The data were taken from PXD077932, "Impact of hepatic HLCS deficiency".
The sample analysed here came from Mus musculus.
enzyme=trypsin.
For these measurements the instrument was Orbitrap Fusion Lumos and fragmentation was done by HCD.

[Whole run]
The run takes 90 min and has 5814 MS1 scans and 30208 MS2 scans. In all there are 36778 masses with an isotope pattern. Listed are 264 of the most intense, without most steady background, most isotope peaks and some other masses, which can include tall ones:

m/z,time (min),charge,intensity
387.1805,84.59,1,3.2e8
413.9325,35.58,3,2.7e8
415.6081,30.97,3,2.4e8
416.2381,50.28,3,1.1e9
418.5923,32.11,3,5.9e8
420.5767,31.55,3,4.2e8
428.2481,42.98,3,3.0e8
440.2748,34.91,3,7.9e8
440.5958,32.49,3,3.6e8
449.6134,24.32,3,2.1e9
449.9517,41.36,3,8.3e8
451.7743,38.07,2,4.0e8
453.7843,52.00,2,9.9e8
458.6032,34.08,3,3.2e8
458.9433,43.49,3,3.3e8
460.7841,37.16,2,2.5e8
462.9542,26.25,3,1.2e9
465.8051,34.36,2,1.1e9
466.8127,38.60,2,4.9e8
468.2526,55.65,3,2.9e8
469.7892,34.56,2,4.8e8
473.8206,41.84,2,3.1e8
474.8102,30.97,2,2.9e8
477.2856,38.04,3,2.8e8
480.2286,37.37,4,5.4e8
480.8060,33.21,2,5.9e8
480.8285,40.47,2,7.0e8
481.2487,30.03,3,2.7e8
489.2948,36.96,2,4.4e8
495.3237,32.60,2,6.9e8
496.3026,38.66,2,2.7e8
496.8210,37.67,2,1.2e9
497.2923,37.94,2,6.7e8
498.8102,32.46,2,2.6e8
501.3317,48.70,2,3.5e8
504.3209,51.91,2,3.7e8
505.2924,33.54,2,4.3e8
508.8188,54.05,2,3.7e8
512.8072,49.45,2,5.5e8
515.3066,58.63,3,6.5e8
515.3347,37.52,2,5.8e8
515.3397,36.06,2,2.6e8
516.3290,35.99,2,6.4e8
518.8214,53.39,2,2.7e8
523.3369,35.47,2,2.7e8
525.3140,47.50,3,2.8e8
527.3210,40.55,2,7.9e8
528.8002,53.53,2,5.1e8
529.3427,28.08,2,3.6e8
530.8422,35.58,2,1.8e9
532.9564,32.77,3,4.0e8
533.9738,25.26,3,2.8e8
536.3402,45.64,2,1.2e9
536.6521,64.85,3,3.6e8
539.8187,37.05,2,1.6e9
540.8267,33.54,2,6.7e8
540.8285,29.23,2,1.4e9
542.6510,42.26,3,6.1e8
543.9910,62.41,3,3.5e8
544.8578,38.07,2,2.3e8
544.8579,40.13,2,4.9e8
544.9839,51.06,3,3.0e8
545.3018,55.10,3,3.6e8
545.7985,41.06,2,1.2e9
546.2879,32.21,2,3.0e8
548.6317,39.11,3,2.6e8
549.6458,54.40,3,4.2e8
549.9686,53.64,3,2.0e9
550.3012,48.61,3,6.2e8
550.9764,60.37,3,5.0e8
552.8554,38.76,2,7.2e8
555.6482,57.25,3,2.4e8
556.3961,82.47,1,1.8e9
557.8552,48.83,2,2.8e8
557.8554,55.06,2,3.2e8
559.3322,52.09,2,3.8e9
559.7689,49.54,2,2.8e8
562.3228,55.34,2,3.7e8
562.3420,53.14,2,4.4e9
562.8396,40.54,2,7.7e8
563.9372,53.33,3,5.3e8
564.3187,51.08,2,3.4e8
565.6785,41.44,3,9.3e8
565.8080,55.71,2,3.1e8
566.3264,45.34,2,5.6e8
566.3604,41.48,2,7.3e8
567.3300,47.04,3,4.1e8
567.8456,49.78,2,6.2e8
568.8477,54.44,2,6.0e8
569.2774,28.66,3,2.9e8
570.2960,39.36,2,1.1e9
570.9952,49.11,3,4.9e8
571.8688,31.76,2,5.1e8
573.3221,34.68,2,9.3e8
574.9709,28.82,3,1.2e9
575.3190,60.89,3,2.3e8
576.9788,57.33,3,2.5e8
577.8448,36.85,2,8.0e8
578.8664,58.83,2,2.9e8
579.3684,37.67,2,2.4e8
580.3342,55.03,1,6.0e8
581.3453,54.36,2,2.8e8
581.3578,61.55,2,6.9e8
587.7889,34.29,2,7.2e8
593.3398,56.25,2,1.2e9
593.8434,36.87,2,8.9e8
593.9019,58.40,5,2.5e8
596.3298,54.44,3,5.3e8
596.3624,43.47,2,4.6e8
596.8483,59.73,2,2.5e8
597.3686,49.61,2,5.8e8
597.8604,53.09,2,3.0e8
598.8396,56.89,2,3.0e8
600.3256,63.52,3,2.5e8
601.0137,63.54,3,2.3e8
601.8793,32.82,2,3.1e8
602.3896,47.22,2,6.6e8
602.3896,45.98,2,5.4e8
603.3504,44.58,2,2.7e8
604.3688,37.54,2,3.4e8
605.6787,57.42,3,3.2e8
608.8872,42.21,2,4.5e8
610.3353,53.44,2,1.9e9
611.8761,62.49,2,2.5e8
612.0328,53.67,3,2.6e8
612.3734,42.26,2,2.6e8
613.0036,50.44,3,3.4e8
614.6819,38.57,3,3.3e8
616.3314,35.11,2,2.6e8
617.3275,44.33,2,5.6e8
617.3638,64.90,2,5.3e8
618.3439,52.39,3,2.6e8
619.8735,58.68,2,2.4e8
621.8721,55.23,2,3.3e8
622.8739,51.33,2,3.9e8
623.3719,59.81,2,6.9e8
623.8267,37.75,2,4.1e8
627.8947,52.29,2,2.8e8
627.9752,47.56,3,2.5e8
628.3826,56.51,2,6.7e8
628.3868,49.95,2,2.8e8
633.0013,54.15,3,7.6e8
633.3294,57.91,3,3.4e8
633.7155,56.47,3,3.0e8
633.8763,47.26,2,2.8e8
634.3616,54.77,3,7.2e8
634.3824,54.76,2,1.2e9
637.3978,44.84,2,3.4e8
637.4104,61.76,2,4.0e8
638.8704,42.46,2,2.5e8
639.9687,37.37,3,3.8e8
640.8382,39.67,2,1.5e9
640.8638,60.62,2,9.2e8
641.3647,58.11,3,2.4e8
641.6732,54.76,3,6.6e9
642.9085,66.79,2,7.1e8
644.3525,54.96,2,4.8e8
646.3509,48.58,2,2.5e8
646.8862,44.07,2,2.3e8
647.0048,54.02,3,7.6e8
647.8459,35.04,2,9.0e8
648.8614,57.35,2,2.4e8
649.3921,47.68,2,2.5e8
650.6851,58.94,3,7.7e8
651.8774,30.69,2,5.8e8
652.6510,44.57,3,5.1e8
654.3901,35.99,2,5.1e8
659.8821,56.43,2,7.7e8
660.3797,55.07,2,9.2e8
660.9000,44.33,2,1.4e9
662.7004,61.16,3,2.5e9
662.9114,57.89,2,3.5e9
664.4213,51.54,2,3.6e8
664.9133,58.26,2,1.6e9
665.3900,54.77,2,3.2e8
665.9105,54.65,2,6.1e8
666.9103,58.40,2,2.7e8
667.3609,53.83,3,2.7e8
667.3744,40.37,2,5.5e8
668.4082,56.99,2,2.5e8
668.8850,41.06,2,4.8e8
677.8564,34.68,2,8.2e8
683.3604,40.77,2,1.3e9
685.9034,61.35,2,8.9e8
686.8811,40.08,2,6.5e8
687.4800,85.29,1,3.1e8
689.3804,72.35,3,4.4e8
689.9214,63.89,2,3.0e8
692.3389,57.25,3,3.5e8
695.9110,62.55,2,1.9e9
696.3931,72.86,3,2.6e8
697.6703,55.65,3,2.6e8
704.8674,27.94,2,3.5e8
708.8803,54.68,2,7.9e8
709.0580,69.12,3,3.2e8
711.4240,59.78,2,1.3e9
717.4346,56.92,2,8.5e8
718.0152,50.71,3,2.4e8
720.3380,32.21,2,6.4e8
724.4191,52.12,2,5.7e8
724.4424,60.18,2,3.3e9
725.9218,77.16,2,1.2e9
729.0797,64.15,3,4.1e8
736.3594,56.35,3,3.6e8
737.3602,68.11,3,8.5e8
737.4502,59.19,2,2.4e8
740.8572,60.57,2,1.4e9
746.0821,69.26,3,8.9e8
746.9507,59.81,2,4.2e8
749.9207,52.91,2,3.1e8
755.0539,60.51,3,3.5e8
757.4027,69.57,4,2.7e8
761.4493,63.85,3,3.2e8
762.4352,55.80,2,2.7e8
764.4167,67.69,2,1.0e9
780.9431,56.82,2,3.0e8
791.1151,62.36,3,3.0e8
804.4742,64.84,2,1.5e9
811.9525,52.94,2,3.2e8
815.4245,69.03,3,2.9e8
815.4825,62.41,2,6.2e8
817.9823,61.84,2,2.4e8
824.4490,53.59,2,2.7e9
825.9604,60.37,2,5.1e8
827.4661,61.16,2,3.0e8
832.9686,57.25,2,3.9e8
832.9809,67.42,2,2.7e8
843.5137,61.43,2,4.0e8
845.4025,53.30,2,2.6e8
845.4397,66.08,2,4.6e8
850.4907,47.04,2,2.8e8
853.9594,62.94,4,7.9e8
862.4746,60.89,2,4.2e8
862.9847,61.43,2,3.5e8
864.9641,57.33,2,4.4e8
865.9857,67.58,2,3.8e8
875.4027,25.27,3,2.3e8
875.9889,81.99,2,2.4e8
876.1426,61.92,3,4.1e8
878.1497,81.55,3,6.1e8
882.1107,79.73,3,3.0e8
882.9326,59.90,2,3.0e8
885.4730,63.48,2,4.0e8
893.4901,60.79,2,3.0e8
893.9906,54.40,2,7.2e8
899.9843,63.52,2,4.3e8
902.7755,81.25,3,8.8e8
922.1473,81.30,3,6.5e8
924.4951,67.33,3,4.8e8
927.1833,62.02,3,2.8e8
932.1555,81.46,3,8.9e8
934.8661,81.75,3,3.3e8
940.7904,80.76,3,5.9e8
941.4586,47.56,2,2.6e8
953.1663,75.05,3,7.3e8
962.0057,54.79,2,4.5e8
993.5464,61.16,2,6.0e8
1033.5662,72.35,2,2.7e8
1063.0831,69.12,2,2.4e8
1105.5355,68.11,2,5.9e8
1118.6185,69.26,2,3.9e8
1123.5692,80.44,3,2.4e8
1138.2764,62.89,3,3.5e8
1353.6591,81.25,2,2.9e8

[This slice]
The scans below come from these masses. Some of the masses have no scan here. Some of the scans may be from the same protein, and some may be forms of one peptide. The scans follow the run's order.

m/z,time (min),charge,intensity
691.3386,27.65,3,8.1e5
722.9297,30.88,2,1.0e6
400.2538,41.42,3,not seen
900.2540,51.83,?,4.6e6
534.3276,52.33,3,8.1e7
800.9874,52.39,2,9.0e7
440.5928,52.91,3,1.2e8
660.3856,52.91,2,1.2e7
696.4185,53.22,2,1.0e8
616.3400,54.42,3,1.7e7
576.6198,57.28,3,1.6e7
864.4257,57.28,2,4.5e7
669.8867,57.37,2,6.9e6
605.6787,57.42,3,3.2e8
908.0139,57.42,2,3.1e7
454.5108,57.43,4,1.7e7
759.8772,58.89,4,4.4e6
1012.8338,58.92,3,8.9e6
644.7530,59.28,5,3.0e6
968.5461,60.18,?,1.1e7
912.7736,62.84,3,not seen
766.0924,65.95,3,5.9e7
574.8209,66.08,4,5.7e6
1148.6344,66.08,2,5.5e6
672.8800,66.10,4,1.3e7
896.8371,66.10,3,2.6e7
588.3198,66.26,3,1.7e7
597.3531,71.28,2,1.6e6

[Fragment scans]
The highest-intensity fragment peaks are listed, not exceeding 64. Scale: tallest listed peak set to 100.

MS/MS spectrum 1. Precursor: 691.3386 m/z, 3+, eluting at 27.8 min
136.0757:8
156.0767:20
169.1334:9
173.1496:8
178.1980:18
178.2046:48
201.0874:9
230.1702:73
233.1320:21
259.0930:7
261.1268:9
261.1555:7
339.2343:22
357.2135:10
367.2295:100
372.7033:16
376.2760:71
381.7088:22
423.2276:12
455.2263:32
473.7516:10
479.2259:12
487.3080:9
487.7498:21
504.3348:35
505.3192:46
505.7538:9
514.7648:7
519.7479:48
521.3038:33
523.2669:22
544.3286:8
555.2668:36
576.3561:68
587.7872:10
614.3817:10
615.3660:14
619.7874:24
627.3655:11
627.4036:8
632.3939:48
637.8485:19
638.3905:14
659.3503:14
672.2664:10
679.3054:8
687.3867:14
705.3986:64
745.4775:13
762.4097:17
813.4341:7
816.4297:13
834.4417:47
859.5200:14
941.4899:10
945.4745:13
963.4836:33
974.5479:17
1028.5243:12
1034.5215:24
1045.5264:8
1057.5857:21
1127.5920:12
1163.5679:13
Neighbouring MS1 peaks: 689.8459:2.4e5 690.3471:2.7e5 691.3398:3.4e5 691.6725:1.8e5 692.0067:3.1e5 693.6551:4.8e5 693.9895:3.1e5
Ion assignments: y1 (376.28), y2 (505.32), y3 (576.36), y5 (834.44), y6 (963.48), y7 (1034.52), y8 (1163.57), b1 (367.23), b3 (521.30), b3++ (261.16), b6 (762.41), b6++ (381.71), b7++ (455.23), b8++ (519.75), b9++ (555.27), b10++ (619.79), y2-H2O (487.31), y4-H2O (687.39), y5-H2O (816.43), y6-H2O (945.47), b6-H2O++ (372.70), b9-CH4SO (1045.53), a1 (339.23), internal EA (201.09), internal EE (259.09), intact tag (230.17)
Rank 1: [+229.1629]-HPGPSGM[+15.9949]EAEEEAEK[+229.1629] (99%)
From: Phostensin (Ppp1r18, Q8BQ30)

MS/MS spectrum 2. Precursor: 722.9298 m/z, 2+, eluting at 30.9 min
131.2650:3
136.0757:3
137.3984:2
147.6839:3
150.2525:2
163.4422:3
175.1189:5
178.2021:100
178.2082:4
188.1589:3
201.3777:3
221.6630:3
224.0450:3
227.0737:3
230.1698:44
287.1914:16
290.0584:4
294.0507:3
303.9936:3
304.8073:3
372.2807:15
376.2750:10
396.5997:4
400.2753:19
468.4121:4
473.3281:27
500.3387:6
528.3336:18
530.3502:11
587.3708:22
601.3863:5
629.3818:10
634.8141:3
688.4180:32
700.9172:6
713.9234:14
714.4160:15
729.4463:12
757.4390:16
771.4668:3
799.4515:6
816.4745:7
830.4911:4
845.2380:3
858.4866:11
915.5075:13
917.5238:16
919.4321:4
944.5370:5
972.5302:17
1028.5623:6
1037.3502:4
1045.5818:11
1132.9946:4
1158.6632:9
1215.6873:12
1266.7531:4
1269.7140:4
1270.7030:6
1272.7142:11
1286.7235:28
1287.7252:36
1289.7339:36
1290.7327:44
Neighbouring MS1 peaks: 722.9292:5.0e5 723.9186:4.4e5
Ion assignments: y1 (376.28), y2 (473.33), y3 (530.35), y4 (587.37), y5 (688.42), y6 (816.47), y7 (917.52), y8 (1045.58), y9 (1158.66), b1 (287.19), b2 (400.28), b3 (528.33), b4 (629.38), b5 (757.44), b6 (858.49), b7 (915.51), b8 (972.53), y6-NH3 (799.45), y8-NH3 (1028.56), a2 (372.28), a3 (500.34), a4 (601.39), a5 (729.45), a6 (830.49), a8 (944.54), precursor-H2O++ (713.92), precursor-NH3++ (714.42), intact tag (230.17)
Rank 1: [+229.1629]-GLQTQTGGPK[+229.1629] (99%)
From: Steroid receptor RNA activator 1 (Sra1, Q80VJ2)

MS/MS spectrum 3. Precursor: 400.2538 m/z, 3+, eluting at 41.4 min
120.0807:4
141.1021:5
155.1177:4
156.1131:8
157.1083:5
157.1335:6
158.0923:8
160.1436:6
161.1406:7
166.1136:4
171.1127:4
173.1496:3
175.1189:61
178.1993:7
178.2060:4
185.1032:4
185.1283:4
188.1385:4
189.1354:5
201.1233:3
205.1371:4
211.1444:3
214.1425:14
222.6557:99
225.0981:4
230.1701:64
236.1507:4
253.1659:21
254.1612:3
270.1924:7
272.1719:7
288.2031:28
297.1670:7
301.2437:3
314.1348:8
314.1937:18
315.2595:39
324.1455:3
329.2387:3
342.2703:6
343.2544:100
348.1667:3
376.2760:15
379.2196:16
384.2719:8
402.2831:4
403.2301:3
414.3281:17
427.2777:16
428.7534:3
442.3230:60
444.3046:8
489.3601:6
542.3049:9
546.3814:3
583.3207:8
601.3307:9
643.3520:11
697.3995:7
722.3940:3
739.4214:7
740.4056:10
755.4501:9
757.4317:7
Ion assignments: y1 (175.12), y2++ (166.11), y3 (444.30), y3++ (222.66), y6 (757.43), y6++ (379.22), y7++ (428.75), b1 (343.25), b2 (442.32), b5 (755.45), y1-H2O (157.11), y1-NH3 (158.09), y2-NH3 (314.19), y3-NH3 (427.28), y3-NH3++ (214.14), y4-NH3 (542.30), y5-NH3 (643.35), y6-H2O (739.42), y6-NH3 (740.41), a1 (315.26), a2 (414.33), internal LR (270.19), internal PTD (314.13), internal PTDLR (583.32), intact tag (230.17)
Rank 1: [+229.1629]-LVPTDLRR (99%)
From: Uridine diphosphate glucose pyrophosphatase NUDT14 (Nudt14, Q9D142)

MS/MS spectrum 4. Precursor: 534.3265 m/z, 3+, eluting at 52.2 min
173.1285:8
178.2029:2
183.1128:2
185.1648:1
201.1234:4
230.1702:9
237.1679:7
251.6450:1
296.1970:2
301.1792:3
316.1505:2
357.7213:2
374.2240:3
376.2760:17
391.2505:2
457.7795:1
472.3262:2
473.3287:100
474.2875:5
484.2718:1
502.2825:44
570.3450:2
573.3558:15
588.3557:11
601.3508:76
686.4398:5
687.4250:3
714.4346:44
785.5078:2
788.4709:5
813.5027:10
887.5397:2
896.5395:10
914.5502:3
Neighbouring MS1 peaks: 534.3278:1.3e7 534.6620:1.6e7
Ion assignments: y1 (376.28), y2 (473.33), y2++ (237.17), y3 (588.36), y4 (687.43), y5 (788.47), y6 (887.54), b2 (374.22), b3 (502.28), b4 (601.35), b5 (714.43), b6 (813.50), b7 (914.55), y3-H2O (570.35), b3-H2O (484.27), b7-H2O (896.54), a3 (474.29), a4 (573.36), a5 (686.44), a6 (785.51), internal VT-CO (173.13), internal VT-H2O (183.11), internal VT (201.12), internal TVD (316.15), intact tag (230.17)
Rank 1: [+229.1629]-GSQVLVTVDPK[+229.1629] (99%)
From: Pyruvate kinase PKLR (Pklr, P53657)

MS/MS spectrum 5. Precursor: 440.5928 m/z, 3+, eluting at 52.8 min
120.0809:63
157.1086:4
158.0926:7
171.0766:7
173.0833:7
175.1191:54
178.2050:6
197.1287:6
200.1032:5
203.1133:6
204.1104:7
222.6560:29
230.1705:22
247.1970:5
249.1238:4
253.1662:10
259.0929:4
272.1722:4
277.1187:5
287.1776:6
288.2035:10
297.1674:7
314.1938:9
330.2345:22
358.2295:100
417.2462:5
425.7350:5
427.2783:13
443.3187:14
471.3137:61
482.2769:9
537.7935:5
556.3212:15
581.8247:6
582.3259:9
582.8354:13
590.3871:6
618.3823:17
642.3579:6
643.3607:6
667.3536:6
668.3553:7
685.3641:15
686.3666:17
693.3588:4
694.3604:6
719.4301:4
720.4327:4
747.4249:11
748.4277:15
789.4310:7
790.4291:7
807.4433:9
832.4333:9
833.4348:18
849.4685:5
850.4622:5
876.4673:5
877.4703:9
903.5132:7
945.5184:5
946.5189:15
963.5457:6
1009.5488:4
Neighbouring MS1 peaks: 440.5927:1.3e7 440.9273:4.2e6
Ion assignments: y1 (175.12), y3++ (222.66), y4++ (287.18), b1 (358.23), b2 (471.31), b3 (618.38), b4 (747.42), b5 (876.47), y1-H2O (157.11), y1-NH3 (158.09), y2-NH3 (314.19), y3-NH3 (427.28), y4-NH3 (556.32), y5-NH3 (685.36), y6-NH3 (832.43), y7-NH3 (945.52), a1 (330.23), a2 (443.32), a3 (590.39), a4 (719.43), internal FE-CO (249.12), internal EE (259.09), internal FE (277.12), imm(F) (120.08), intact tag (230.17)
Rank 1: [+229.1629]-QLFEELRR (99%)
From: Pyruvate kinase PKLR (Pklr, P53657) (or a close relative)

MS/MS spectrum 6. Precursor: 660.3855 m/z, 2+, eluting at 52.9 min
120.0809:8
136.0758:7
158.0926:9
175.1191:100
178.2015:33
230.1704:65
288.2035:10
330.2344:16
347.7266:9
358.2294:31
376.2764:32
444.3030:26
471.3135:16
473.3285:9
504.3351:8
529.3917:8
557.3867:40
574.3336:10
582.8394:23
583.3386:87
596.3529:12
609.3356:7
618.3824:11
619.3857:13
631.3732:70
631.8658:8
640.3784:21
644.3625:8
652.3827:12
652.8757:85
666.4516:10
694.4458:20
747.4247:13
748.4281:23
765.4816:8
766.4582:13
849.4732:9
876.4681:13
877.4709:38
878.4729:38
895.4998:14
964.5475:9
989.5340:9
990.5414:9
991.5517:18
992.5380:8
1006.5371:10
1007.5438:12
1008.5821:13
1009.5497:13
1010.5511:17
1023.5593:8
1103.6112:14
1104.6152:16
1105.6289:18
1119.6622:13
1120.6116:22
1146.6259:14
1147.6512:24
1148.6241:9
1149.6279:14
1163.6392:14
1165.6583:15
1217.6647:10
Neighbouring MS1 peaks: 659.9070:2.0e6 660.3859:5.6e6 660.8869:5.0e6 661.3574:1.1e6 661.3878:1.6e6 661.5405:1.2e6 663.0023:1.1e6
The same neutral mass as scan 5, at another charge and at about the same time. The peaks in common include scan 5's b1, b2, b3, b4, b5 and y1.
Ion assignments: y1 (175.12), y3 (444.30), b1 (358.23), b2 (471.31), b3 (618.38), b4 (747.42), b5 (876.47), y1-NH3 (158.09), a1 (330.23), imm(F) (120.08), intact tag (230.17)
Rank 1: [+229.1629]-QLFEELRR (99%)
From: Pyruvate kinase PKLR (Pklr, P53657) (or a close relative)

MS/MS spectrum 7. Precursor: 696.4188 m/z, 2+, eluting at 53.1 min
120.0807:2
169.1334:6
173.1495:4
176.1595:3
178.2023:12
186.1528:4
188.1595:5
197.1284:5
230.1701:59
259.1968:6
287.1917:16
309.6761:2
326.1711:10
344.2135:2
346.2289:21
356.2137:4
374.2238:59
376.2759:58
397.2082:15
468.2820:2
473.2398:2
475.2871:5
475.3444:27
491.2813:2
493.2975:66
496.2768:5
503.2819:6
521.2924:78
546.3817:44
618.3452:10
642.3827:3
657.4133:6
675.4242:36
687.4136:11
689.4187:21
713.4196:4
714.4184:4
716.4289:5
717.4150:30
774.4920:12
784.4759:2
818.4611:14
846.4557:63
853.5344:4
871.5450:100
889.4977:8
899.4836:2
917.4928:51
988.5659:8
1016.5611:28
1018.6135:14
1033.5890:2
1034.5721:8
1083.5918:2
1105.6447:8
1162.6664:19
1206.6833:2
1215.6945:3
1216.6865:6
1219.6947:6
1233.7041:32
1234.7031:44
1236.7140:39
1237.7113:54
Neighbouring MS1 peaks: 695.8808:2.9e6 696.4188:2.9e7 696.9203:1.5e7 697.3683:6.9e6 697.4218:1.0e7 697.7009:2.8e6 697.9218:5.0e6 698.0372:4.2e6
Ion assignments: y1 (376.28), y2 (475.34), y3 (546.38), y4 (675.42), y5 (774.49), y6 (871.55), y7 (1018.61), y8 (1105.64), b1 (287.19), b2 (374.22), b3 (521.29), b4 (618.35), b5 (717.42), b6 (846.46), b7 (917.49), b8 (1016.56), y4-H2O (657.41), y6-H2O (853.53), b2-H2O (356.21), b3-H2O (503.28), b7-H2O (899.48), a1 (259.20), a2 (346.23), a3 (493.30), a5 (689.42), a6 (818.46), a7 (889.50), a8 (988.57), precursor-H2O++ (687.41), internal PV-CO (169.13), internal PV (197.13), internal PVE (326.17), internal PVEA (397.21), internal FPVE (473.24), internal PVEAV (496.28), imm(F) (120.08), intact tag (230.17)
Rank 1: [+229.1629]-GSFPVEAVK[+229.1629] (99%)
From: Pyruvate kinase PKLR (Pklr, P53657)

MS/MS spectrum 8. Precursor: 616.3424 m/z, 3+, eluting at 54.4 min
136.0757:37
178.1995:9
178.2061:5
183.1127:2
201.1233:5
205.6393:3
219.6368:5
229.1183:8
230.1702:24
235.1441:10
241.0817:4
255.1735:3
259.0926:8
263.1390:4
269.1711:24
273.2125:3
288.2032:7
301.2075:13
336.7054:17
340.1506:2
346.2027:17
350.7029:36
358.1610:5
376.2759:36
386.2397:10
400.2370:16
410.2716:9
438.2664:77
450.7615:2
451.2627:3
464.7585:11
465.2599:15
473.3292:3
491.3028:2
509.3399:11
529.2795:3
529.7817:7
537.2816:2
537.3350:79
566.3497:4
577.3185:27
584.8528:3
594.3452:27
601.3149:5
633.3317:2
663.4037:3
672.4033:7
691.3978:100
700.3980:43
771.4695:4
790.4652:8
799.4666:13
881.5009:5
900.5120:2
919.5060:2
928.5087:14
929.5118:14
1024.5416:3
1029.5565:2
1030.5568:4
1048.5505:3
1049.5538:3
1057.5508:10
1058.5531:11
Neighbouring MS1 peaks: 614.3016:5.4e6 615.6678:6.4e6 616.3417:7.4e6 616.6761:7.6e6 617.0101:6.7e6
Ion assignments: y1 (376.28), y2 (594.35), y3 (691.40), y3++ (346.20), y4 (790.47), y5 (919.51), y6 (1048.55), b1 (301.21), b2 (438.27), b2++ (219.64), b3 (537.34), b3++ (269.17), b4 (700.40), b4++ (350.70), b5 (799.47), b5++ (400.24), b6 (928.51), b6++ (464.76), b7 (1057.55), b7++ (529.28), y2-NH3 (577.32), a1 (273.21), a2 (410.27), a3 (509.34), a4 (672.40), a5 (771.47), a6 (900.51), a7 (1029.56), internal VE-CO (201.12), internal VE (229.12), internal VY-CO (235.14), internal EE-H2O (241.08), internal EE (259.09), internal VY (263.14), internal VEE-H2O (340.15), internal VEE (358.16), imm(Y) (136.08), intact tag (230.17), b6 13C (929.51), y6 13C (1049.55), b7 13C (1058.55)
Rank 1: [+229.1629]-AHVYVEEVPW[+31.9898]K[+229.1629] (90%)
From: Uricase (Uox, P25688)

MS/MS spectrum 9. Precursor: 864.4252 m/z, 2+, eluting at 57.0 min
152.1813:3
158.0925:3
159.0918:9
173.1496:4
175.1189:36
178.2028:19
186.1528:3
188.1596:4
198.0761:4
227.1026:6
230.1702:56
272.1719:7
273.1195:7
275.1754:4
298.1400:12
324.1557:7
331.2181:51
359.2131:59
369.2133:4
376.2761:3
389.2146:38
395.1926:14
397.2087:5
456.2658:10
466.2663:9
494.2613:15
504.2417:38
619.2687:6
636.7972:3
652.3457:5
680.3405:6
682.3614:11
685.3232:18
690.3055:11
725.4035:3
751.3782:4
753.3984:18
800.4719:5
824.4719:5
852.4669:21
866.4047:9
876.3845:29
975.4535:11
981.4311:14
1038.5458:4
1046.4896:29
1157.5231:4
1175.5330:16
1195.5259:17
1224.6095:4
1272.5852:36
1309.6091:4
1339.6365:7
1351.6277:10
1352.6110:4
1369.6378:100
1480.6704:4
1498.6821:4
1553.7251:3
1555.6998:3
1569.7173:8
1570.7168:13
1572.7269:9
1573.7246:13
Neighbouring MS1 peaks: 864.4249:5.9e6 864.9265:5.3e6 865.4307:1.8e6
Ion assignments: y1 (175.12), y3 (389.21), y4 (504.24), y5 (619.27), y6 (690.31), y7 (876.38), y8 (975.45), y9 (1046.49), y10 (1175.53), y11 (1272.59), y11++ (636.80), y12 (1369.64), y12++ (685.32), b1 (359.21), b2 (456.27), b4 (682.36), b5 (753.40), b6 (852.47), b7 (1038.55), b9 (1224.61), b10 (1339.64), b12 (1553.73), y1-NH3 (158.09), y2-NH3 (273.12), y10-H2O (1157.52), y12-H2O (1351.63), y12-NH3 (1352.61), a1 (331.22), a5 (725.40), a6 (824.47), internal PE (227.10), internal PEA (298.14), internal PPE (324.16), internal PPEA (395.19), internal PEAV (397.21), internal PPEAV (494.26), internal PPEAVW (680.34), imm(W) (159.09), intact tag (230.17)
Rank 1: [+229.1629]-EPPEAVWADDVDR (99%)
From: Pyruvate kinase PKLR (Pklr, P53657)

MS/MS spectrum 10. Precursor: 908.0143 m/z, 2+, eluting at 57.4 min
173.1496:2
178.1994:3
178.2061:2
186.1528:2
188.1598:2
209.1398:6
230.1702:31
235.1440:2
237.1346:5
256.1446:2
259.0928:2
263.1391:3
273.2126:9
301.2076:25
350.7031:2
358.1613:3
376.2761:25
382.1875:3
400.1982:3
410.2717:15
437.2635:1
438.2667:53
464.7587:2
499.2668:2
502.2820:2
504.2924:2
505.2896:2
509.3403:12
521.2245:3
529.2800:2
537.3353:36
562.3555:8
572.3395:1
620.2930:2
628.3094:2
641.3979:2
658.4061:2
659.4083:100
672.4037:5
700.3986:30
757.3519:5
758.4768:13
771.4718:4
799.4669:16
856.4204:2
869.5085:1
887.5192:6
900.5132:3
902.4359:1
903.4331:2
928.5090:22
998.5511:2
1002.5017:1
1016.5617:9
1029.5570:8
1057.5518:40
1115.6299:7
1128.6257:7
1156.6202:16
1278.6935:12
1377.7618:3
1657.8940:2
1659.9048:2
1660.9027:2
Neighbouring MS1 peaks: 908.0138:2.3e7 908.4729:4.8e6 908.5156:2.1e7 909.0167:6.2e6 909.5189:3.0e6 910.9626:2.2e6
Against scan 8, this peptide measures about 31.99 Da lighter. Recurring here: scan 8's b3, b4, b5, b6, b6++, b7, b7++ and y1. Moved by the same mass: scan 8's y2 to 562.36, y3 to 659.41, y4 to 758.48, y5 to 887.52, y6 to 1016.56.
Ion assignments: y1 (376.28), y2 (562.36), y3 (659.41), y4 (758.48), y5 (887.52), y6 (1016.56), y7 (1115.63), y8 (1278.69), y9 (1377.76), b1 (301.21), b2 (438.27), b3 (537.34), b4 (700.40), b5 (799.47), b6 (928.51), b6++ (464.76), b7 (1057.55), b7++ (529.28), b8 (1156.62), y3-H2O (641.40), y5-H2O (869.51), y6-H2O (998.55), a1 (273.21), a2 (410.27), a3 (509.34), a4 (672.40), a5 (771.47), a6 (900.51), a7 (1029.56), a8 (1128.63), internal HV-CO (209.14), internal VY-CO (235.14), internal HV (237.13), internal EE (259.09), internal VY (263.14), internal VEE (358.16), internal HVY (400.20), internal HVYV (499.27), internal YVEE (521.22), intact tag (230.17)
Rank 1: [+229.1629]-AHVYVEEVPWK[+229.1629] (99%)
From: Uricase (Uox, P25688)

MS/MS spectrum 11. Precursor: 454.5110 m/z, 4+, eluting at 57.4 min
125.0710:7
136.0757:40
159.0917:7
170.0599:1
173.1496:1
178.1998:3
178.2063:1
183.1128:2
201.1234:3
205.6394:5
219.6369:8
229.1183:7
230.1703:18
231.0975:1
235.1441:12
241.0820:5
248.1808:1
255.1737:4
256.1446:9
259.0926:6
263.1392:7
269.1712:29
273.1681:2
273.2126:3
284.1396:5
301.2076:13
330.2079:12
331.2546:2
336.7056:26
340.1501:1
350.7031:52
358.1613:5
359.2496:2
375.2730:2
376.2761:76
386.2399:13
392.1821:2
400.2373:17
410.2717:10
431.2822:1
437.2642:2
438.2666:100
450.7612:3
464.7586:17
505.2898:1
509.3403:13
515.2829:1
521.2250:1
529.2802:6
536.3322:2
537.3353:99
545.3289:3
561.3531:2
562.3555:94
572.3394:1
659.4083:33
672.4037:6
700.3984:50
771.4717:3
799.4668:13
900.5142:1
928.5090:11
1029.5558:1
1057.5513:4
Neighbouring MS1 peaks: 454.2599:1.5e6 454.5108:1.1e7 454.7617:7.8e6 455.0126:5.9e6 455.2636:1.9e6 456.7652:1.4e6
Same neutral mass as scan 10, in a different charge state and at about the same time. Recurring here: that scan's b5, b6, b6++, b7, b7++, y1, y2 and y3.
Ion assignments: y1 (376.28), y2 (562.36), y3 (659.41), y3++ (330.21), b1 (301.21), b2 (438.27), b2++ (219.64), b3 (537.34), b3++ (269.17), b4 (700.40), b4++ (350.70), b5 (799.47), b5++ (400.24), b6 (928.51), b6++ (464.76), b7 (1057.55), b7++ (529.28), y1-NH3 (359.25), y2-NH3 (545.33), y2-NH3++ (273.17), a1 (273.21), a2 (410.27), a3 (509.34), a4 (672.40), a5 (771.47), a6 (900.51), a7 (1029.56), internal VE-CO (201.12), internal VE (229.12), internal EE-CO (231.10), internal VY-CO (235.14), internal EE-H2O (241.08), internal PW-CO (256.14), internal EE (259.09), internal VY (263.14), internal PW (284.14), internal VEE-H2O (340.15), internal VEE (358.16), internal YVE (392.18), internal YVEE (521.23), imm(Y) (136.08), imm(W) (159.09), intact tag (230.17)
Rank 1: [+229.1629]-AHVYVEEVPWK[+229.1629] (99%)
From: Uricase (Uox, P25688)

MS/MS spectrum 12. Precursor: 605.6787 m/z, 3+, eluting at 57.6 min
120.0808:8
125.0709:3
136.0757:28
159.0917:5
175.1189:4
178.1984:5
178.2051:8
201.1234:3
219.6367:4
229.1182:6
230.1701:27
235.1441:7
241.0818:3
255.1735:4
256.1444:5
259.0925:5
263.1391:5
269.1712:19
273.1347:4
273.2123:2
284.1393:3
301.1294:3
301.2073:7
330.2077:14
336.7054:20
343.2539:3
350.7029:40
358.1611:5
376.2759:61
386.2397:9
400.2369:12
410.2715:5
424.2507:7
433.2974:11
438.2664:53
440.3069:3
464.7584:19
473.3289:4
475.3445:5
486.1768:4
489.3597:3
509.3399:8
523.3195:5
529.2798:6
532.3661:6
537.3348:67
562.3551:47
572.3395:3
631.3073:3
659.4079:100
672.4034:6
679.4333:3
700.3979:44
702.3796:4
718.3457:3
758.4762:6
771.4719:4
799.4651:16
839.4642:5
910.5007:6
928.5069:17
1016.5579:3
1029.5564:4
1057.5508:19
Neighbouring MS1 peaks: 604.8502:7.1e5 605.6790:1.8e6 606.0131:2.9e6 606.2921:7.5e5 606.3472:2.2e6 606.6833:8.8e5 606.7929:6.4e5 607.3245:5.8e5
Same neutral mass as scan 10, in a different charge state and at about the same time. Recurring here: that scan's b6++, b7, b7++, y1, y2, y3, y4 and y6.
Ion assignments: y1 (376.28), y2 (562.36), y3 (659.41), y3++ (330.21), y4 (758.48), y6 (1016.56), b1 (301.21), b2 (438.27), b2++ (219.64), b3 (537.33), b3++ (269.17), b4 (700.40), b4++ (350.70), b5 (799.47), b5++ (400.24), b6 (928.51), b6++ (464.76), b7 (1057.55), b7++ (529.28), b6-H2O (910.50), a1 (273.21), a2 (410.27), a3 (509.34), a4 (672.40), a5 (771.47), a7 (1029.56), internal VE-CO (201.12), internal VE (229.12), internal VY-CO (235.14), internal EE-H2O (241.08), internal PW-CO (256.14), internal EE (259.09), internal VY (263.14), internal PW (284.14), internal VEE (358.16), imm(Y) (136.08), imm(W) (159.09), intact tag (230.17)
Rank 1: [+229.1629]-AHVYVEEVPWK[+229.1629] (99%)
From: Uricase (Uox, P25688)

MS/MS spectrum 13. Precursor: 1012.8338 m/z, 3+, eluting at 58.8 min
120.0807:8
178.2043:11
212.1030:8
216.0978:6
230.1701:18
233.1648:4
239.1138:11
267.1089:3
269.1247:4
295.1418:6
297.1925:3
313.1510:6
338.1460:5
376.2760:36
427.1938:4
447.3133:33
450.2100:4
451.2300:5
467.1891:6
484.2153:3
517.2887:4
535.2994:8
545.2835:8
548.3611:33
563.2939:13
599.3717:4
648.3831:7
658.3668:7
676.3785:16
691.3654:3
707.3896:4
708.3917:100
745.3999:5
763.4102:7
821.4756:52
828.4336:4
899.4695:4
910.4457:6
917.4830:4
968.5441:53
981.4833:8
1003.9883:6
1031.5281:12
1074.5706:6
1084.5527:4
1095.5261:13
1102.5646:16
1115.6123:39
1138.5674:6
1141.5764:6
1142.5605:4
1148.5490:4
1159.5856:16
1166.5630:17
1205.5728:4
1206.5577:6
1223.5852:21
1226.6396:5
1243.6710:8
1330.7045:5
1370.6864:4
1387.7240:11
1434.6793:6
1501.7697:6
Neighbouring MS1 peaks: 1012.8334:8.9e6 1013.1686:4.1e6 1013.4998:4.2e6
Ion assignments: y1 (376.28), y2 (447.31), y3 (548.36), y4 (708.39), y5 (821.48), y6 (968.54), y7 (1115.61), y8 (1243.67), y9 (1330.70), y10 (1387.72), y11 (1501.77), b2 (239.11), b5 (450.21), b6 (563.29), b7 (676.38), b8 (763.41), b9 (910.45), b10 (981.48), b11 (1095.53), b12 (1166.56), b13 (1223.59), b15 (1434.68), y4-NH3 (691.37), y8-NH3 (1226.64), y10-NH3 (1370.69), b6-H2O (545.28), b7-H2O (658.37), b8-H2O (745.40), b10-CH4SO (917.48), b11-CH4SO (1031.53), b12-CH4SO (1102.56), b12-H2O (1148.55), b13-CH4SO (1159.59), b13-H2O (1205.57), b13-NH3 (1206.56), a6 (535.30), a7 (648.38), a12 (1138.57), internal PN (212.10), internal NT (216.10), internal GPN (269.12), internal FF (295.14), internal PNT (313.15), internal PNTN (427.19), internal PNTNG (484.22), imm(F) (120.08), intact tag (230.17)
Rank 1: HTGPGILSM[+15.9949]ANAGPNTNGSQFFIC[+57.0215]TAK[+229.1629] (99%)
From: Peptidyl-prolyl cis-trans isomerase A (Ppia, P17742)

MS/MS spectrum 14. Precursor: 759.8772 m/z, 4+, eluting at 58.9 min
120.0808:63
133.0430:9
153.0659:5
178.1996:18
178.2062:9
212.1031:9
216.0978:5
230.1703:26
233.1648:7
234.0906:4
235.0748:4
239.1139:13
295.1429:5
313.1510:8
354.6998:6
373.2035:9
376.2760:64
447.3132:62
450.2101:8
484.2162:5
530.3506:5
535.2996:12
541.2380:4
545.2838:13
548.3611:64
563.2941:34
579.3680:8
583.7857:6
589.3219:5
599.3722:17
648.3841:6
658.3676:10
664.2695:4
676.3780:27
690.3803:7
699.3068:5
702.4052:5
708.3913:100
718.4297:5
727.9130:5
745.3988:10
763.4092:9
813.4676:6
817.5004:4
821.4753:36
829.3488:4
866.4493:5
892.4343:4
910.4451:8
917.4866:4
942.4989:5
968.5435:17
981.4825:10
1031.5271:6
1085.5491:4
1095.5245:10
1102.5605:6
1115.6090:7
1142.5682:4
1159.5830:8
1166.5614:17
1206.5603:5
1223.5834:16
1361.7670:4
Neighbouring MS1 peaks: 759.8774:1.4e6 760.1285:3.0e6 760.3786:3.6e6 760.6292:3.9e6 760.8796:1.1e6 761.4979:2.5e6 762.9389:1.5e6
The same neutral mass as scan 13, at another charge and at about the same time. Recurring here: that scan's b13, y1, y2, y3, y4, y5, y6 and y7.
Ion assignments: y1 (376.28), y2 (447.31), y3 (548.36), y4 (708.39), y4++ (354.70), y5 (821.48), y6 (968.54), y7 (1115.61), b2 (239.11), b5 (450.21), b6 (563.29), b7 (676.38), b8 (763.41), b9 (910.45), b10 (981.48), b11 (1095.52), b12 (1166.56), b12++ (583.79), b13 (1223.58), y3-H2O (530.35), y4-H2O (690.38), b6-H2O (545.28), b7-H2O (658.37), b8-H2O (745.40), b8-H2O++ (373.20), b9-H2O (892.43), b10-CH4SO (917.49), b11-CH4SO (1031.53), b12-CH4SO (1102.56), b13-CH4SO (1159.58), b13-NH3 (1206.56), a6 (535.30), a7 (648.38), internal PN (212.10), internal NT (216.10), internal SM[+15.9949] (235.07), internal FF (295.14), internal PNT (313.15), internal PNTNG (484.22), imm(F) (120.08), imm(C(cam)) (133.04), intact tag (230.17)
Rank 1: HTGPGILSM[+15.9949]ANAGPNTNGSQFFIC[+57.0215]TAK[+229.1629] (99%)
From: Peptidyl-prolyl cis-trans isomerase A (Ppia, P17742)

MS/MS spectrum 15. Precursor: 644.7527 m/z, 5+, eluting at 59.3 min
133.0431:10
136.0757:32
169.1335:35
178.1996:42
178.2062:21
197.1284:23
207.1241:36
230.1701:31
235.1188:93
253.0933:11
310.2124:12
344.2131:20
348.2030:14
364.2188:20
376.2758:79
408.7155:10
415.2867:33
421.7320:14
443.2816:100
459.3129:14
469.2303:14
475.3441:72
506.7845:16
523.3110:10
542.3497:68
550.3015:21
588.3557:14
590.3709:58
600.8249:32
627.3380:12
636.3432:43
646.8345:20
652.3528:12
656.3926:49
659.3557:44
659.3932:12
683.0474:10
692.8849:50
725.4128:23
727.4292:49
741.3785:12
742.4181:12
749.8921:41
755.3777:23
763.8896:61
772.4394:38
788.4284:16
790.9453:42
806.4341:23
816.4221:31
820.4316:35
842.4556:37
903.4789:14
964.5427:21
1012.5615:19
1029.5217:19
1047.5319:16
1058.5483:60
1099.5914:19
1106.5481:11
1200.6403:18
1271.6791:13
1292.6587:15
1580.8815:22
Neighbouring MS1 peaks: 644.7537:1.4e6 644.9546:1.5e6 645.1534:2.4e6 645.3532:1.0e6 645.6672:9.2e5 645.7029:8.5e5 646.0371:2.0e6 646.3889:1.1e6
Ion assignments: y1 (376.28), y2 (475.34), y3 (590.37), y4 (727.43), y4++ (364.22), y5 (842.46), y5++ (421.73), y7 (1012.56), y7++ (506.78), y8 (1099.59), y8++ (550.30), y9 (1200.64), y9++ (600.82), y10 (1271.68), y10++ (636.34), y11++ (692.88), y12++ (742.42), y13 (1580.88), y13++ (790.95), y16++ (964.54), b2 (344.21), b3 (443.28), b4 (542.35), b5 (656.39), b6 (816.42), b8 (1058.55), b10 (1292.66), b10++ (646.83), b12++ (763.89), b13++ (820.43), y10-H2O++ (627.34), b12-NH3++ (755.38), a3 (415.29), a6 (788.43), internal PV-CO (169.13), internal PV (197.13), internal PH-CO (207.12), internal PH (235.12), internal DH (253.09), internal LPV (310.21), internal PHL (348.20), internal PHPH (469.23), imm(C(cam)) (133.04), intact tag (230.17)
Rank 1: [+229.1629]-GGVVNC[+57.0215]LEPHPHLPVLATSGLDHDVK[+229.1629] (99%)
From: DDB1- and CUL4-associated factor 8 (Dcaf8, Q8N7N5)

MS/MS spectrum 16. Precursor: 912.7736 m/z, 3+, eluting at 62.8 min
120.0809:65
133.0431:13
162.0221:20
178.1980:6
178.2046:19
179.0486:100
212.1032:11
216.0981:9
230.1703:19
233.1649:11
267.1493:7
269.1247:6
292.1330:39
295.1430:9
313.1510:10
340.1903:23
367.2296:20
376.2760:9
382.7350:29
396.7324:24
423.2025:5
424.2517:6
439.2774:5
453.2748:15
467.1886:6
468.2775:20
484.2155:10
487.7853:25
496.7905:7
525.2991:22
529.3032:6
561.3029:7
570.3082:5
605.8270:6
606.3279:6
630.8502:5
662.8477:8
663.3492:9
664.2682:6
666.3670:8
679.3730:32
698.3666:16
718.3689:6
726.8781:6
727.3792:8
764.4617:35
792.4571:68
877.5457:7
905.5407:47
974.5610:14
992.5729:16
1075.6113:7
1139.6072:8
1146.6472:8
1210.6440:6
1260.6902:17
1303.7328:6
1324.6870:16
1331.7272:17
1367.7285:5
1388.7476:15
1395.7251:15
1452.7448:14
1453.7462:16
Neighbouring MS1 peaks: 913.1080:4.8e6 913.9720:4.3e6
Ion assignments: y1 (179.05), y2 (292.13), b1 (367.23), b2 (468.28), b3 (525.30), b5 (679.37), b5++ (340.19), b6 (792.46), b6++ (396.73), b7 (905.54), b7++ (453.27), b8 (992.57), b8++ (496.79), b9 (1139.61), b9++ (570.31), b10 (1210.64), b10++ (605.83), b11 (1324.69), b11++ (662.85), b12 (1395.73), b12++ (698.37), b13 (1452.74), b13++ (726.88), b8-H2O (974.56), b8-H2O++ (487.79), b9-CH4SO (1075.61), b9-H2O++ (561.30), b10-CH4SO (1146.65), b11-CH4SO (1260.69), b12-CH4SO (1331.73), b13-CH4SO (1388.75), b13-NH3++ (718.37), a6 (764.46), a7 (877.55), a12 (1367.73), internal PN (212.10), internal NT (216.10), internal FF-CO (267.15), internal GPN (269.12), internal FF (295.14), internal PNT (313.15), internal QFF (423.20), internal PNTNG (484.22), imm(F) (120.08), imm(C(cam)) (133.04), intact tag (230.17), b10++ 13C (606.33), b11++ 13C (663.35), b13++ 13C (727.38), b13 13C (1453.75)
Rank 1: [+229.1629]-HTGPGILSM[+15.9949]ANAGPNTNGSQFFIC[+57.0215] (99%)
From: Peptidyl-prolyl cis-trans isomerase A (Ppia, P17742)

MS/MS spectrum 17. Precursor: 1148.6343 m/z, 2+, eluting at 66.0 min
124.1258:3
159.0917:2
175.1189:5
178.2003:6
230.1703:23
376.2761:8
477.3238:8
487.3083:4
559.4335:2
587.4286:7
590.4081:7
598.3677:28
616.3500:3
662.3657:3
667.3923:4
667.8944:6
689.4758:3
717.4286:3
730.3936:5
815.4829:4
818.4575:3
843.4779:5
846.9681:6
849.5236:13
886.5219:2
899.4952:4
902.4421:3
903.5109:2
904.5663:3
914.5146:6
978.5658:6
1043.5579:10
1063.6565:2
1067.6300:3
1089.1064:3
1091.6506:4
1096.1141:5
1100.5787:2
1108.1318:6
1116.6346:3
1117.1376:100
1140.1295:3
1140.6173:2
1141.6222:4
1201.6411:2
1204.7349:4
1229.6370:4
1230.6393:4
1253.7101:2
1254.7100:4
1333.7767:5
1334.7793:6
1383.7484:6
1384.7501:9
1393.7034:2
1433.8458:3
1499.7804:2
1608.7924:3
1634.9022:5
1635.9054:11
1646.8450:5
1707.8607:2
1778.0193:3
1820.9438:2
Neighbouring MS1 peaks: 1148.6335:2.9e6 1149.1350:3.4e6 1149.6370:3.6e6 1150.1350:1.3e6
Ion assignments: y1 (175.12), y6 (662.37), b1 (587.43), b3 (849.52), b4 (978.57), b5 (1091.65), b6 (1204.73), b7 (1333.78), b10 (1634.90), y6-CH4SO (598.37), y9-CH4SO (899.50), y11-CH4SO (1141.62), y12-CH4SO (1254.71), y13-CH4SO (1383.75), a1 (559.43), a5 (1063.66), precursor-CH4SO++ (1116.63), precursor-NH3++ (1140.13), intact tag (230.17), b7 13C (1334.78), y13-CH4SO 13C (1384.75)
Rank 1: [+229.1629]-K[+229.1629]FDEILEVSDGIM[+15.9949]VAR (90%)
From: a variant or close relative of Pyruvate kinase PKLR (Pklr, P53657)

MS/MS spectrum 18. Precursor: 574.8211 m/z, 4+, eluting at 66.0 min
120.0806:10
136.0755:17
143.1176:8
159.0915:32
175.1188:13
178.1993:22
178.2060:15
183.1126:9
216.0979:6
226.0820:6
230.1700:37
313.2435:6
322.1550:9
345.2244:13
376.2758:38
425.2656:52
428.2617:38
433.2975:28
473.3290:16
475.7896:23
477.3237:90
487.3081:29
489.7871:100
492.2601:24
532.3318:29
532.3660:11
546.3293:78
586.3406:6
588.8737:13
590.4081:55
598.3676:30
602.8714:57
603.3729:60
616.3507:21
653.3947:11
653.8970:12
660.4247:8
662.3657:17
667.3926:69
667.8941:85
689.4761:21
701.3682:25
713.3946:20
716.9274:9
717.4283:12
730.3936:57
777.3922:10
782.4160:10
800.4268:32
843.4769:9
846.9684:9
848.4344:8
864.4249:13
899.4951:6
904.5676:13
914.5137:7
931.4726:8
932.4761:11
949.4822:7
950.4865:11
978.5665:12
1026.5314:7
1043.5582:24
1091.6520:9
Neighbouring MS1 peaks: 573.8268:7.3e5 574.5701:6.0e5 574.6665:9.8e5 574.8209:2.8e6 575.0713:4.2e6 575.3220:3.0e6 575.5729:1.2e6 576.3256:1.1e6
The same neutral mass as scan 17, at another charge and at about the same time. The peaks in common include scan 17's b4, b5, y1 and y6.
Ion assignments: y1 (175.12), y3 (345.22), y4 (492.26), y6 (662.37), y7 (777.39), y8 (864.42), b3++ (425.27), b4 (978.57), b4++ (489.79), b5 (1091.65), b5++ (546.33), b6++ (602.87), b7++ (667.39), b8++ (716.93), y4-CH4SO (428.26), y6-CH4SO (598.37), y7-CH4SO (713.39), y8-CH4SO (800.43), y9-CH4SO (899.50), imm(F) (120.08), intact tag (230.17), b6++ 13C (603.37), b7++ 13C (667.89), b8++ 13C (717.43)
Rank 1: [+229.1629]-K[+229.1629]FDEILEVSDGIM[+15.9949]VAR (99%)
From: a variant or close relative of Pyruvate kinase PKLR (Pklr, P53657)
Likely co-fragmented peptide: [+229.1629]-EVGADFTIQVGK[+229.1629]/3 at m/z 574.67, with y1 (376.28), y2 (433.30), y3 (532.37), b4 (586.34), y4 (660.42), b5 (701.37), b6 (848.43), b7 (949.48)

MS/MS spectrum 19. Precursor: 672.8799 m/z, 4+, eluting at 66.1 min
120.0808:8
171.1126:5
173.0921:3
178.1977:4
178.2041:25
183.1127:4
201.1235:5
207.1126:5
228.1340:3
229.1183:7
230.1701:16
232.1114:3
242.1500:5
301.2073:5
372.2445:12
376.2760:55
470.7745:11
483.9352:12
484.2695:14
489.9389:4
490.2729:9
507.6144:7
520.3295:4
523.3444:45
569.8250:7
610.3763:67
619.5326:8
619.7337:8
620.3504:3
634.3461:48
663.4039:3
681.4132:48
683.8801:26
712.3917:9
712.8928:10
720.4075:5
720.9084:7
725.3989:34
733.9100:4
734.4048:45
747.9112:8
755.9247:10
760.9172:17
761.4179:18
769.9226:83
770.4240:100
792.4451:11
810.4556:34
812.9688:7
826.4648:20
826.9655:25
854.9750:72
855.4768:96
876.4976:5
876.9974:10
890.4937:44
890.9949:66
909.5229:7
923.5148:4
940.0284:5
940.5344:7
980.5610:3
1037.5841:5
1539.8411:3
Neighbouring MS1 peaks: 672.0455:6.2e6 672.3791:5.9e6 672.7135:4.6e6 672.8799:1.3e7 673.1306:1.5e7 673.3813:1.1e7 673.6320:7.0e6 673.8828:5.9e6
Ion assignments: y1 (376.28), y2 (523.34), y3 (610.38), y4 (681.41), y5 (810.46), y6 (909.52), y7 (980.56), b1 (301.21), b2 (372.24), b7 (940.53), b7++ (470.77), b9++ (569.83), b10++ (634.35), b11++ (683.88), b12++ (734.40), b13++ (769.92), b14++ (826.46), b15++ (854.98), b16++ (890.49), b17++ (940.03), y4-H2O (663.40), y5-H2O (792.45), b7-NH3 (923.51), b12-H2O++ (725.40), b13-H2O++ (760.92), internal IG (171.11), internal TA (173.09), internal LS-H2O (183.11), internal LS (201.12), internal GAV (228.13), internal EV (229.12), internal AIG (242.15), imm(F) (120.08), intact tag (230.17), b13-H2O++ 13C (761.42), b13++ 13C (770.42), b14++ 13C (826.97), b15++ 13C (855.48), b16++ 13C (890.99)
Rank 1: [+229.1629]-AAPLSRDPTEVTAIGAVEASFK[+229.1629] (99%)
From: Pyruvate kinase PKLR (Pklr, P53657)

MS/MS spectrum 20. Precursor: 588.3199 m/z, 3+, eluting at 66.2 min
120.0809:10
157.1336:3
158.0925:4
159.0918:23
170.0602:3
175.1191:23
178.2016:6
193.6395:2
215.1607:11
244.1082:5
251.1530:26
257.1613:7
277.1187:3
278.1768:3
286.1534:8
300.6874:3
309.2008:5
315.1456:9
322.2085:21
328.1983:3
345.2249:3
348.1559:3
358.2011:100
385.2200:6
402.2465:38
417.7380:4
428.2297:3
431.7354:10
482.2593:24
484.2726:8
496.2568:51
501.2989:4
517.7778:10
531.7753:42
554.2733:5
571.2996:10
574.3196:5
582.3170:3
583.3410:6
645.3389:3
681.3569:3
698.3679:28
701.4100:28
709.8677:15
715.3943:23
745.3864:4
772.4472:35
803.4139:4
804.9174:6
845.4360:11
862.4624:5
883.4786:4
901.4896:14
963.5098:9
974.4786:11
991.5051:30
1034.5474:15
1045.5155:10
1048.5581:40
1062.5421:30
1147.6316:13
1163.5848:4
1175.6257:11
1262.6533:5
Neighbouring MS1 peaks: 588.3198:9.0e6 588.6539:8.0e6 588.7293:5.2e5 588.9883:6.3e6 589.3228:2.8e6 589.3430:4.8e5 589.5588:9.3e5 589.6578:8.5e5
Ion assignments: y1 (175.12), y3 (345.22), y4 (402.25), y6 (701.41), y7 (772.45), y8 (901.49), y9 (1048.56), y10 (1163.58), y11 (1262.65), b1++ (193.64), b2 (501.30), b2++ (251.15), b3++ (300.69), b4 (715.39), b4++ (358.20), b5 (862.46), b5++ (431.74), b6 (991.51), b6++ (496.26), b7 (1062.54), b7++ (531.78), b8 (1175.63), b9++ (681.36), b10++ (709.87), b11++ (745.39), y1-NH3 (158.09), y2-NH3 (257.16), y3-NH3 (328.20), y4-NH3 (385.22), y5-NH3 (571.30), y5-NH3++ (286.15), y8-H2O (883.48), b2-NH3 (484.27), b3-NH3 (583.34), b4-NH3 (698.37), b5-NH3 (845.44), b6-NH3 (974.48), b7-NH3 (1045.52), a6 (963.51), a7 (1034.55), a8 (1147.63), precursor-H2O+++ (582.32), internal WG (244.11), internal FE (277.12), internal WGA (315.15), internal FEA (348.16), internal AIWG (428.23), imm(F) (120.08), imm(W) (159.09)
Rank 1: [+229.1629]-RDVDFEAIWGAVR (99%)
From: Uricase (Uox, P25688)

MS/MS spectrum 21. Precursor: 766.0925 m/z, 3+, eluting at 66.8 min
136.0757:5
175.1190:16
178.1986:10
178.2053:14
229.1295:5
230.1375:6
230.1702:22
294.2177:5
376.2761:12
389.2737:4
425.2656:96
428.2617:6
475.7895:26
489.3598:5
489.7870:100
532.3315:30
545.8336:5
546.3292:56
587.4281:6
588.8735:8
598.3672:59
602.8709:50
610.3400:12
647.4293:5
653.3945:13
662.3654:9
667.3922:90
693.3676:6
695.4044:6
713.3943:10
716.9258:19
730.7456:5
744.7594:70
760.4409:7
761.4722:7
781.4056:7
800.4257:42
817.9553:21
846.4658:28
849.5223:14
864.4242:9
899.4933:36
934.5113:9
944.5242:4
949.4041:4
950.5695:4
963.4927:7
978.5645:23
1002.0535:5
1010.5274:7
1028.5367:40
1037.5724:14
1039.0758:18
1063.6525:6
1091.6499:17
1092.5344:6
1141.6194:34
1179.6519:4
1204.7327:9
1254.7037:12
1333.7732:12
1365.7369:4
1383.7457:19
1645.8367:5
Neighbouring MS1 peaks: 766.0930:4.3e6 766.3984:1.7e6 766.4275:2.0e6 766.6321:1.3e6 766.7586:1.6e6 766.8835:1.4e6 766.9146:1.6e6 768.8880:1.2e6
The same neutral mass as scan 18, at another charge. The peaks in common include scan 18's b5, b5++, b6++, b7++, b8++, y1, y6 and y8.
Ion assignments: y1 (175.12), y6 (662.37), y8 (864.42), y9 (963.49), y10 (1092.53), b1 (587.43), b1++ (294.22), b3 (849.52), b3++ (425.27), b4 (978.56), b4++ (489.79), b5 (1091.65), b5++ (546.33), b6 (1204.73), b6++ (602.87), b7 (1333.77), b7++ (667.39), b8++ (716.93), b9++ (760.44), b10++ (817.96), b11++ (846.47), y2-NH3 (229.13), y4-CH4SO (428.26), y6-CH4SO (598.37), y7-CH4SO (713.39), y8-CH4SO (800.43), y9-CH4SO (899.49), y10-CH4SO (1028.54), y11-CH4SO (1141.62), y12-CH4SO (1254.70), y13-CH4SO (1383.75), y15-CH4SO (1645.84), a4 (950.57), a5 (1063.65), precursor-CH4SO+++ (744.76), intact tag (230.17)
Rank 1: [+229.1629]-K[+229.1629]FDEILEVSDGIM[+15.9949]VAR (99%)
From: a variant or close relative of Pyruvate kinase PKLR (Pklr, P53657)

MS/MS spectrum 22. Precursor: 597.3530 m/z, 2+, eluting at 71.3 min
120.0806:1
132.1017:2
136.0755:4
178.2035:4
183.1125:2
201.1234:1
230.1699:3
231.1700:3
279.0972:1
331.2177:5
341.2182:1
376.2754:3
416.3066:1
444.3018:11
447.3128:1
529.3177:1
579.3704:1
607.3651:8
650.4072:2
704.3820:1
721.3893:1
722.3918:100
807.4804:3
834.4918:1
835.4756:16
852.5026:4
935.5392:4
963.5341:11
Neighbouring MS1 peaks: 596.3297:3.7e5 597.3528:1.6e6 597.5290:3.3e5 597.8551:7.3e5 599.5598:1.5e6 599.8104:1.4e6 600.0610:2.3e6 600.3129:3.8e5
Ion assignments: y1 (132.10), y2 (231.17), b1 (331.22), b2 (444.30), b3 (607.37), b4 (722.39), b5 (835.48), b6 (963.53), y3-H2O (341.22), b4-H2O (704.38), a2 (416.31), a3 (579.37), a5 (807.48), a6 (935.54), internal YD (279.10), imm(Y) (136.08), intact tag (230.17)
Rank 1: [+229.1629]-TLYDIQVL (99%)
From: Uricase (Uox, P25688)

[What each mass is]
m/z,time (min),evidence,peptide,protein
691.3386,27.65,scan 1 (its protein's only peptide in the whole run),[+229.1629]-HPGPSGM[+15.9949]EAEEEAEK[+229.1629],Ppp1r18 (rests on one peptide)
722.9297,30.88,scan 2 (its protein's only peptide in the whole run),[+229.1629]-GLQTQTGGPK[+229.1629],Sra1 (rests on one peptide)
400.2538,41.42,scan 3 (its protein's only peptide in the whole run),[+229.1629]-LVPTDLRR,Nudt14 (rests on one peptide)
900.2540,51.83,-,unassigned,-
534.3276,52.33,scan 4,[+229.1629]-GSQVLVTVDPK[+229.1629],Pklr
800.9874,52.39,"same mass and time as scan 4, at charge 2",[+229.1629]-GSQVLVTVDPK[+229.1629],Pklr
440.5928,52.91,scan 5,[+229.1629]-QLFEELRR,Pklr (or a close relative)
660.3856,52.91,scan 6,[+229.1629]-QLFEELRR,Pklr (or a close relative)
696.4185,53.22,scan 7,[+229.1629]-GSFPVEAVK[+229.1629],Pklr
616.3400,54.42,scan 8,[+229.1629]-AHVYVEEVPW[+31.9898]K[+229.1629],Uox
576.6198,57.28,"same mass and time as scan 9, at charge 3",[+229.1629]-EPPEAVWADDVDR,Pklr
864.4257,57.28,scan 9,[+229.1629]-EPPEAVWADDVDR,Pklr
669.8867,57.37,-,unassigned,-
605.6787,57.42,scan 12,[+229.1629]-AHVYVEEVPWK[+229.1629],Uox
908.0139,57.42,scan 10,[+229.1629]-AHVYVEEVPWK[+229.1629],Uox
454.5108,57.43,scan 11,[+229.1629]-AHVYVEEVPWK[+229.1629],Uox
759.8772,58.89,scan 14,HTGPGILSM[+15.9949]ANAGPNTNGSQFFIC[+57.0215]TAK[+229.1629],Ppia
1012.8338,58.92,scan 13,HTGPGILSM[+15.9949]ANAGPNTNGSQFFIC[+57.0215]TAK[+229.1629],Ppia
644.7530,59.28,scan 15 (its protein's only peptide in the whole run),[+229.1629]-GGVVNC[+57.0215]LEPHPHLPVLATSGLDHDVK[+229.1629],Dcaf8 (rests on one peptide)
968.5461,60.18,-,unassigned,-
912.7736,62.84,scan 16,[+229.1629]-HTGPGILSM[+15.9949]ANAGPNTNGSQFFIC[+57.0215],Ppia
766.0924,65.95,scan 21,[+229.1629]-K[+229.1629]FDEILEVSDGIM[+15.9949]VAR,a variant or close relative of Pklr
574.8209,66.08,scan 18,[+229.1629]-K[+229.1629]FDEILEVSDGIM[+15.9949]VAR,a variant or close relative of Pklr
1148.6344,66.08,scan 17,[+229.1629]-K[+229.1629]FDEILEVSDGIM[+15.9949]VAR,a variant or close relative of Pklr
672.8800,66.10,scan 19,[+229.1629]-AAPLSRDPTEVTAIGAVEASFK[+229.1629],Pklr
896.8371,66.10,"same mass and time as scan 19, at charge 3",[+229.1629]-AAPLSRDPTEVTAIGAVEASFK[+229.1629],Pklr
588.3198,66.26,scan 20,[+229.1629]-RDVDFEAIWGAVR,Uox
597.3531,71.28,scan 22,[+229.1629]-TLYDIQVL,Uox

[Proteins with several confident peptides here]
- Scans 4, 5, 6, 7, 9, 17, 18, 19 and 21: 6 peptides of Pyruvate kinase PKLR (Pklr, P53657) or of its close relatives.
- Scans 8, 10, 11, 12, 20 and 22: 3 peptides of Uricase (Uox, P25688). These scans cover residues 108-118, 202-214 and 237-244 of its 303 residues.
- Scans 13, 14 and 16: 2 peptides of Peptidyl-prolyl cis-trans isomerase A (Ppia, P17742). These scans cover residues 92-118 of its 164 residues.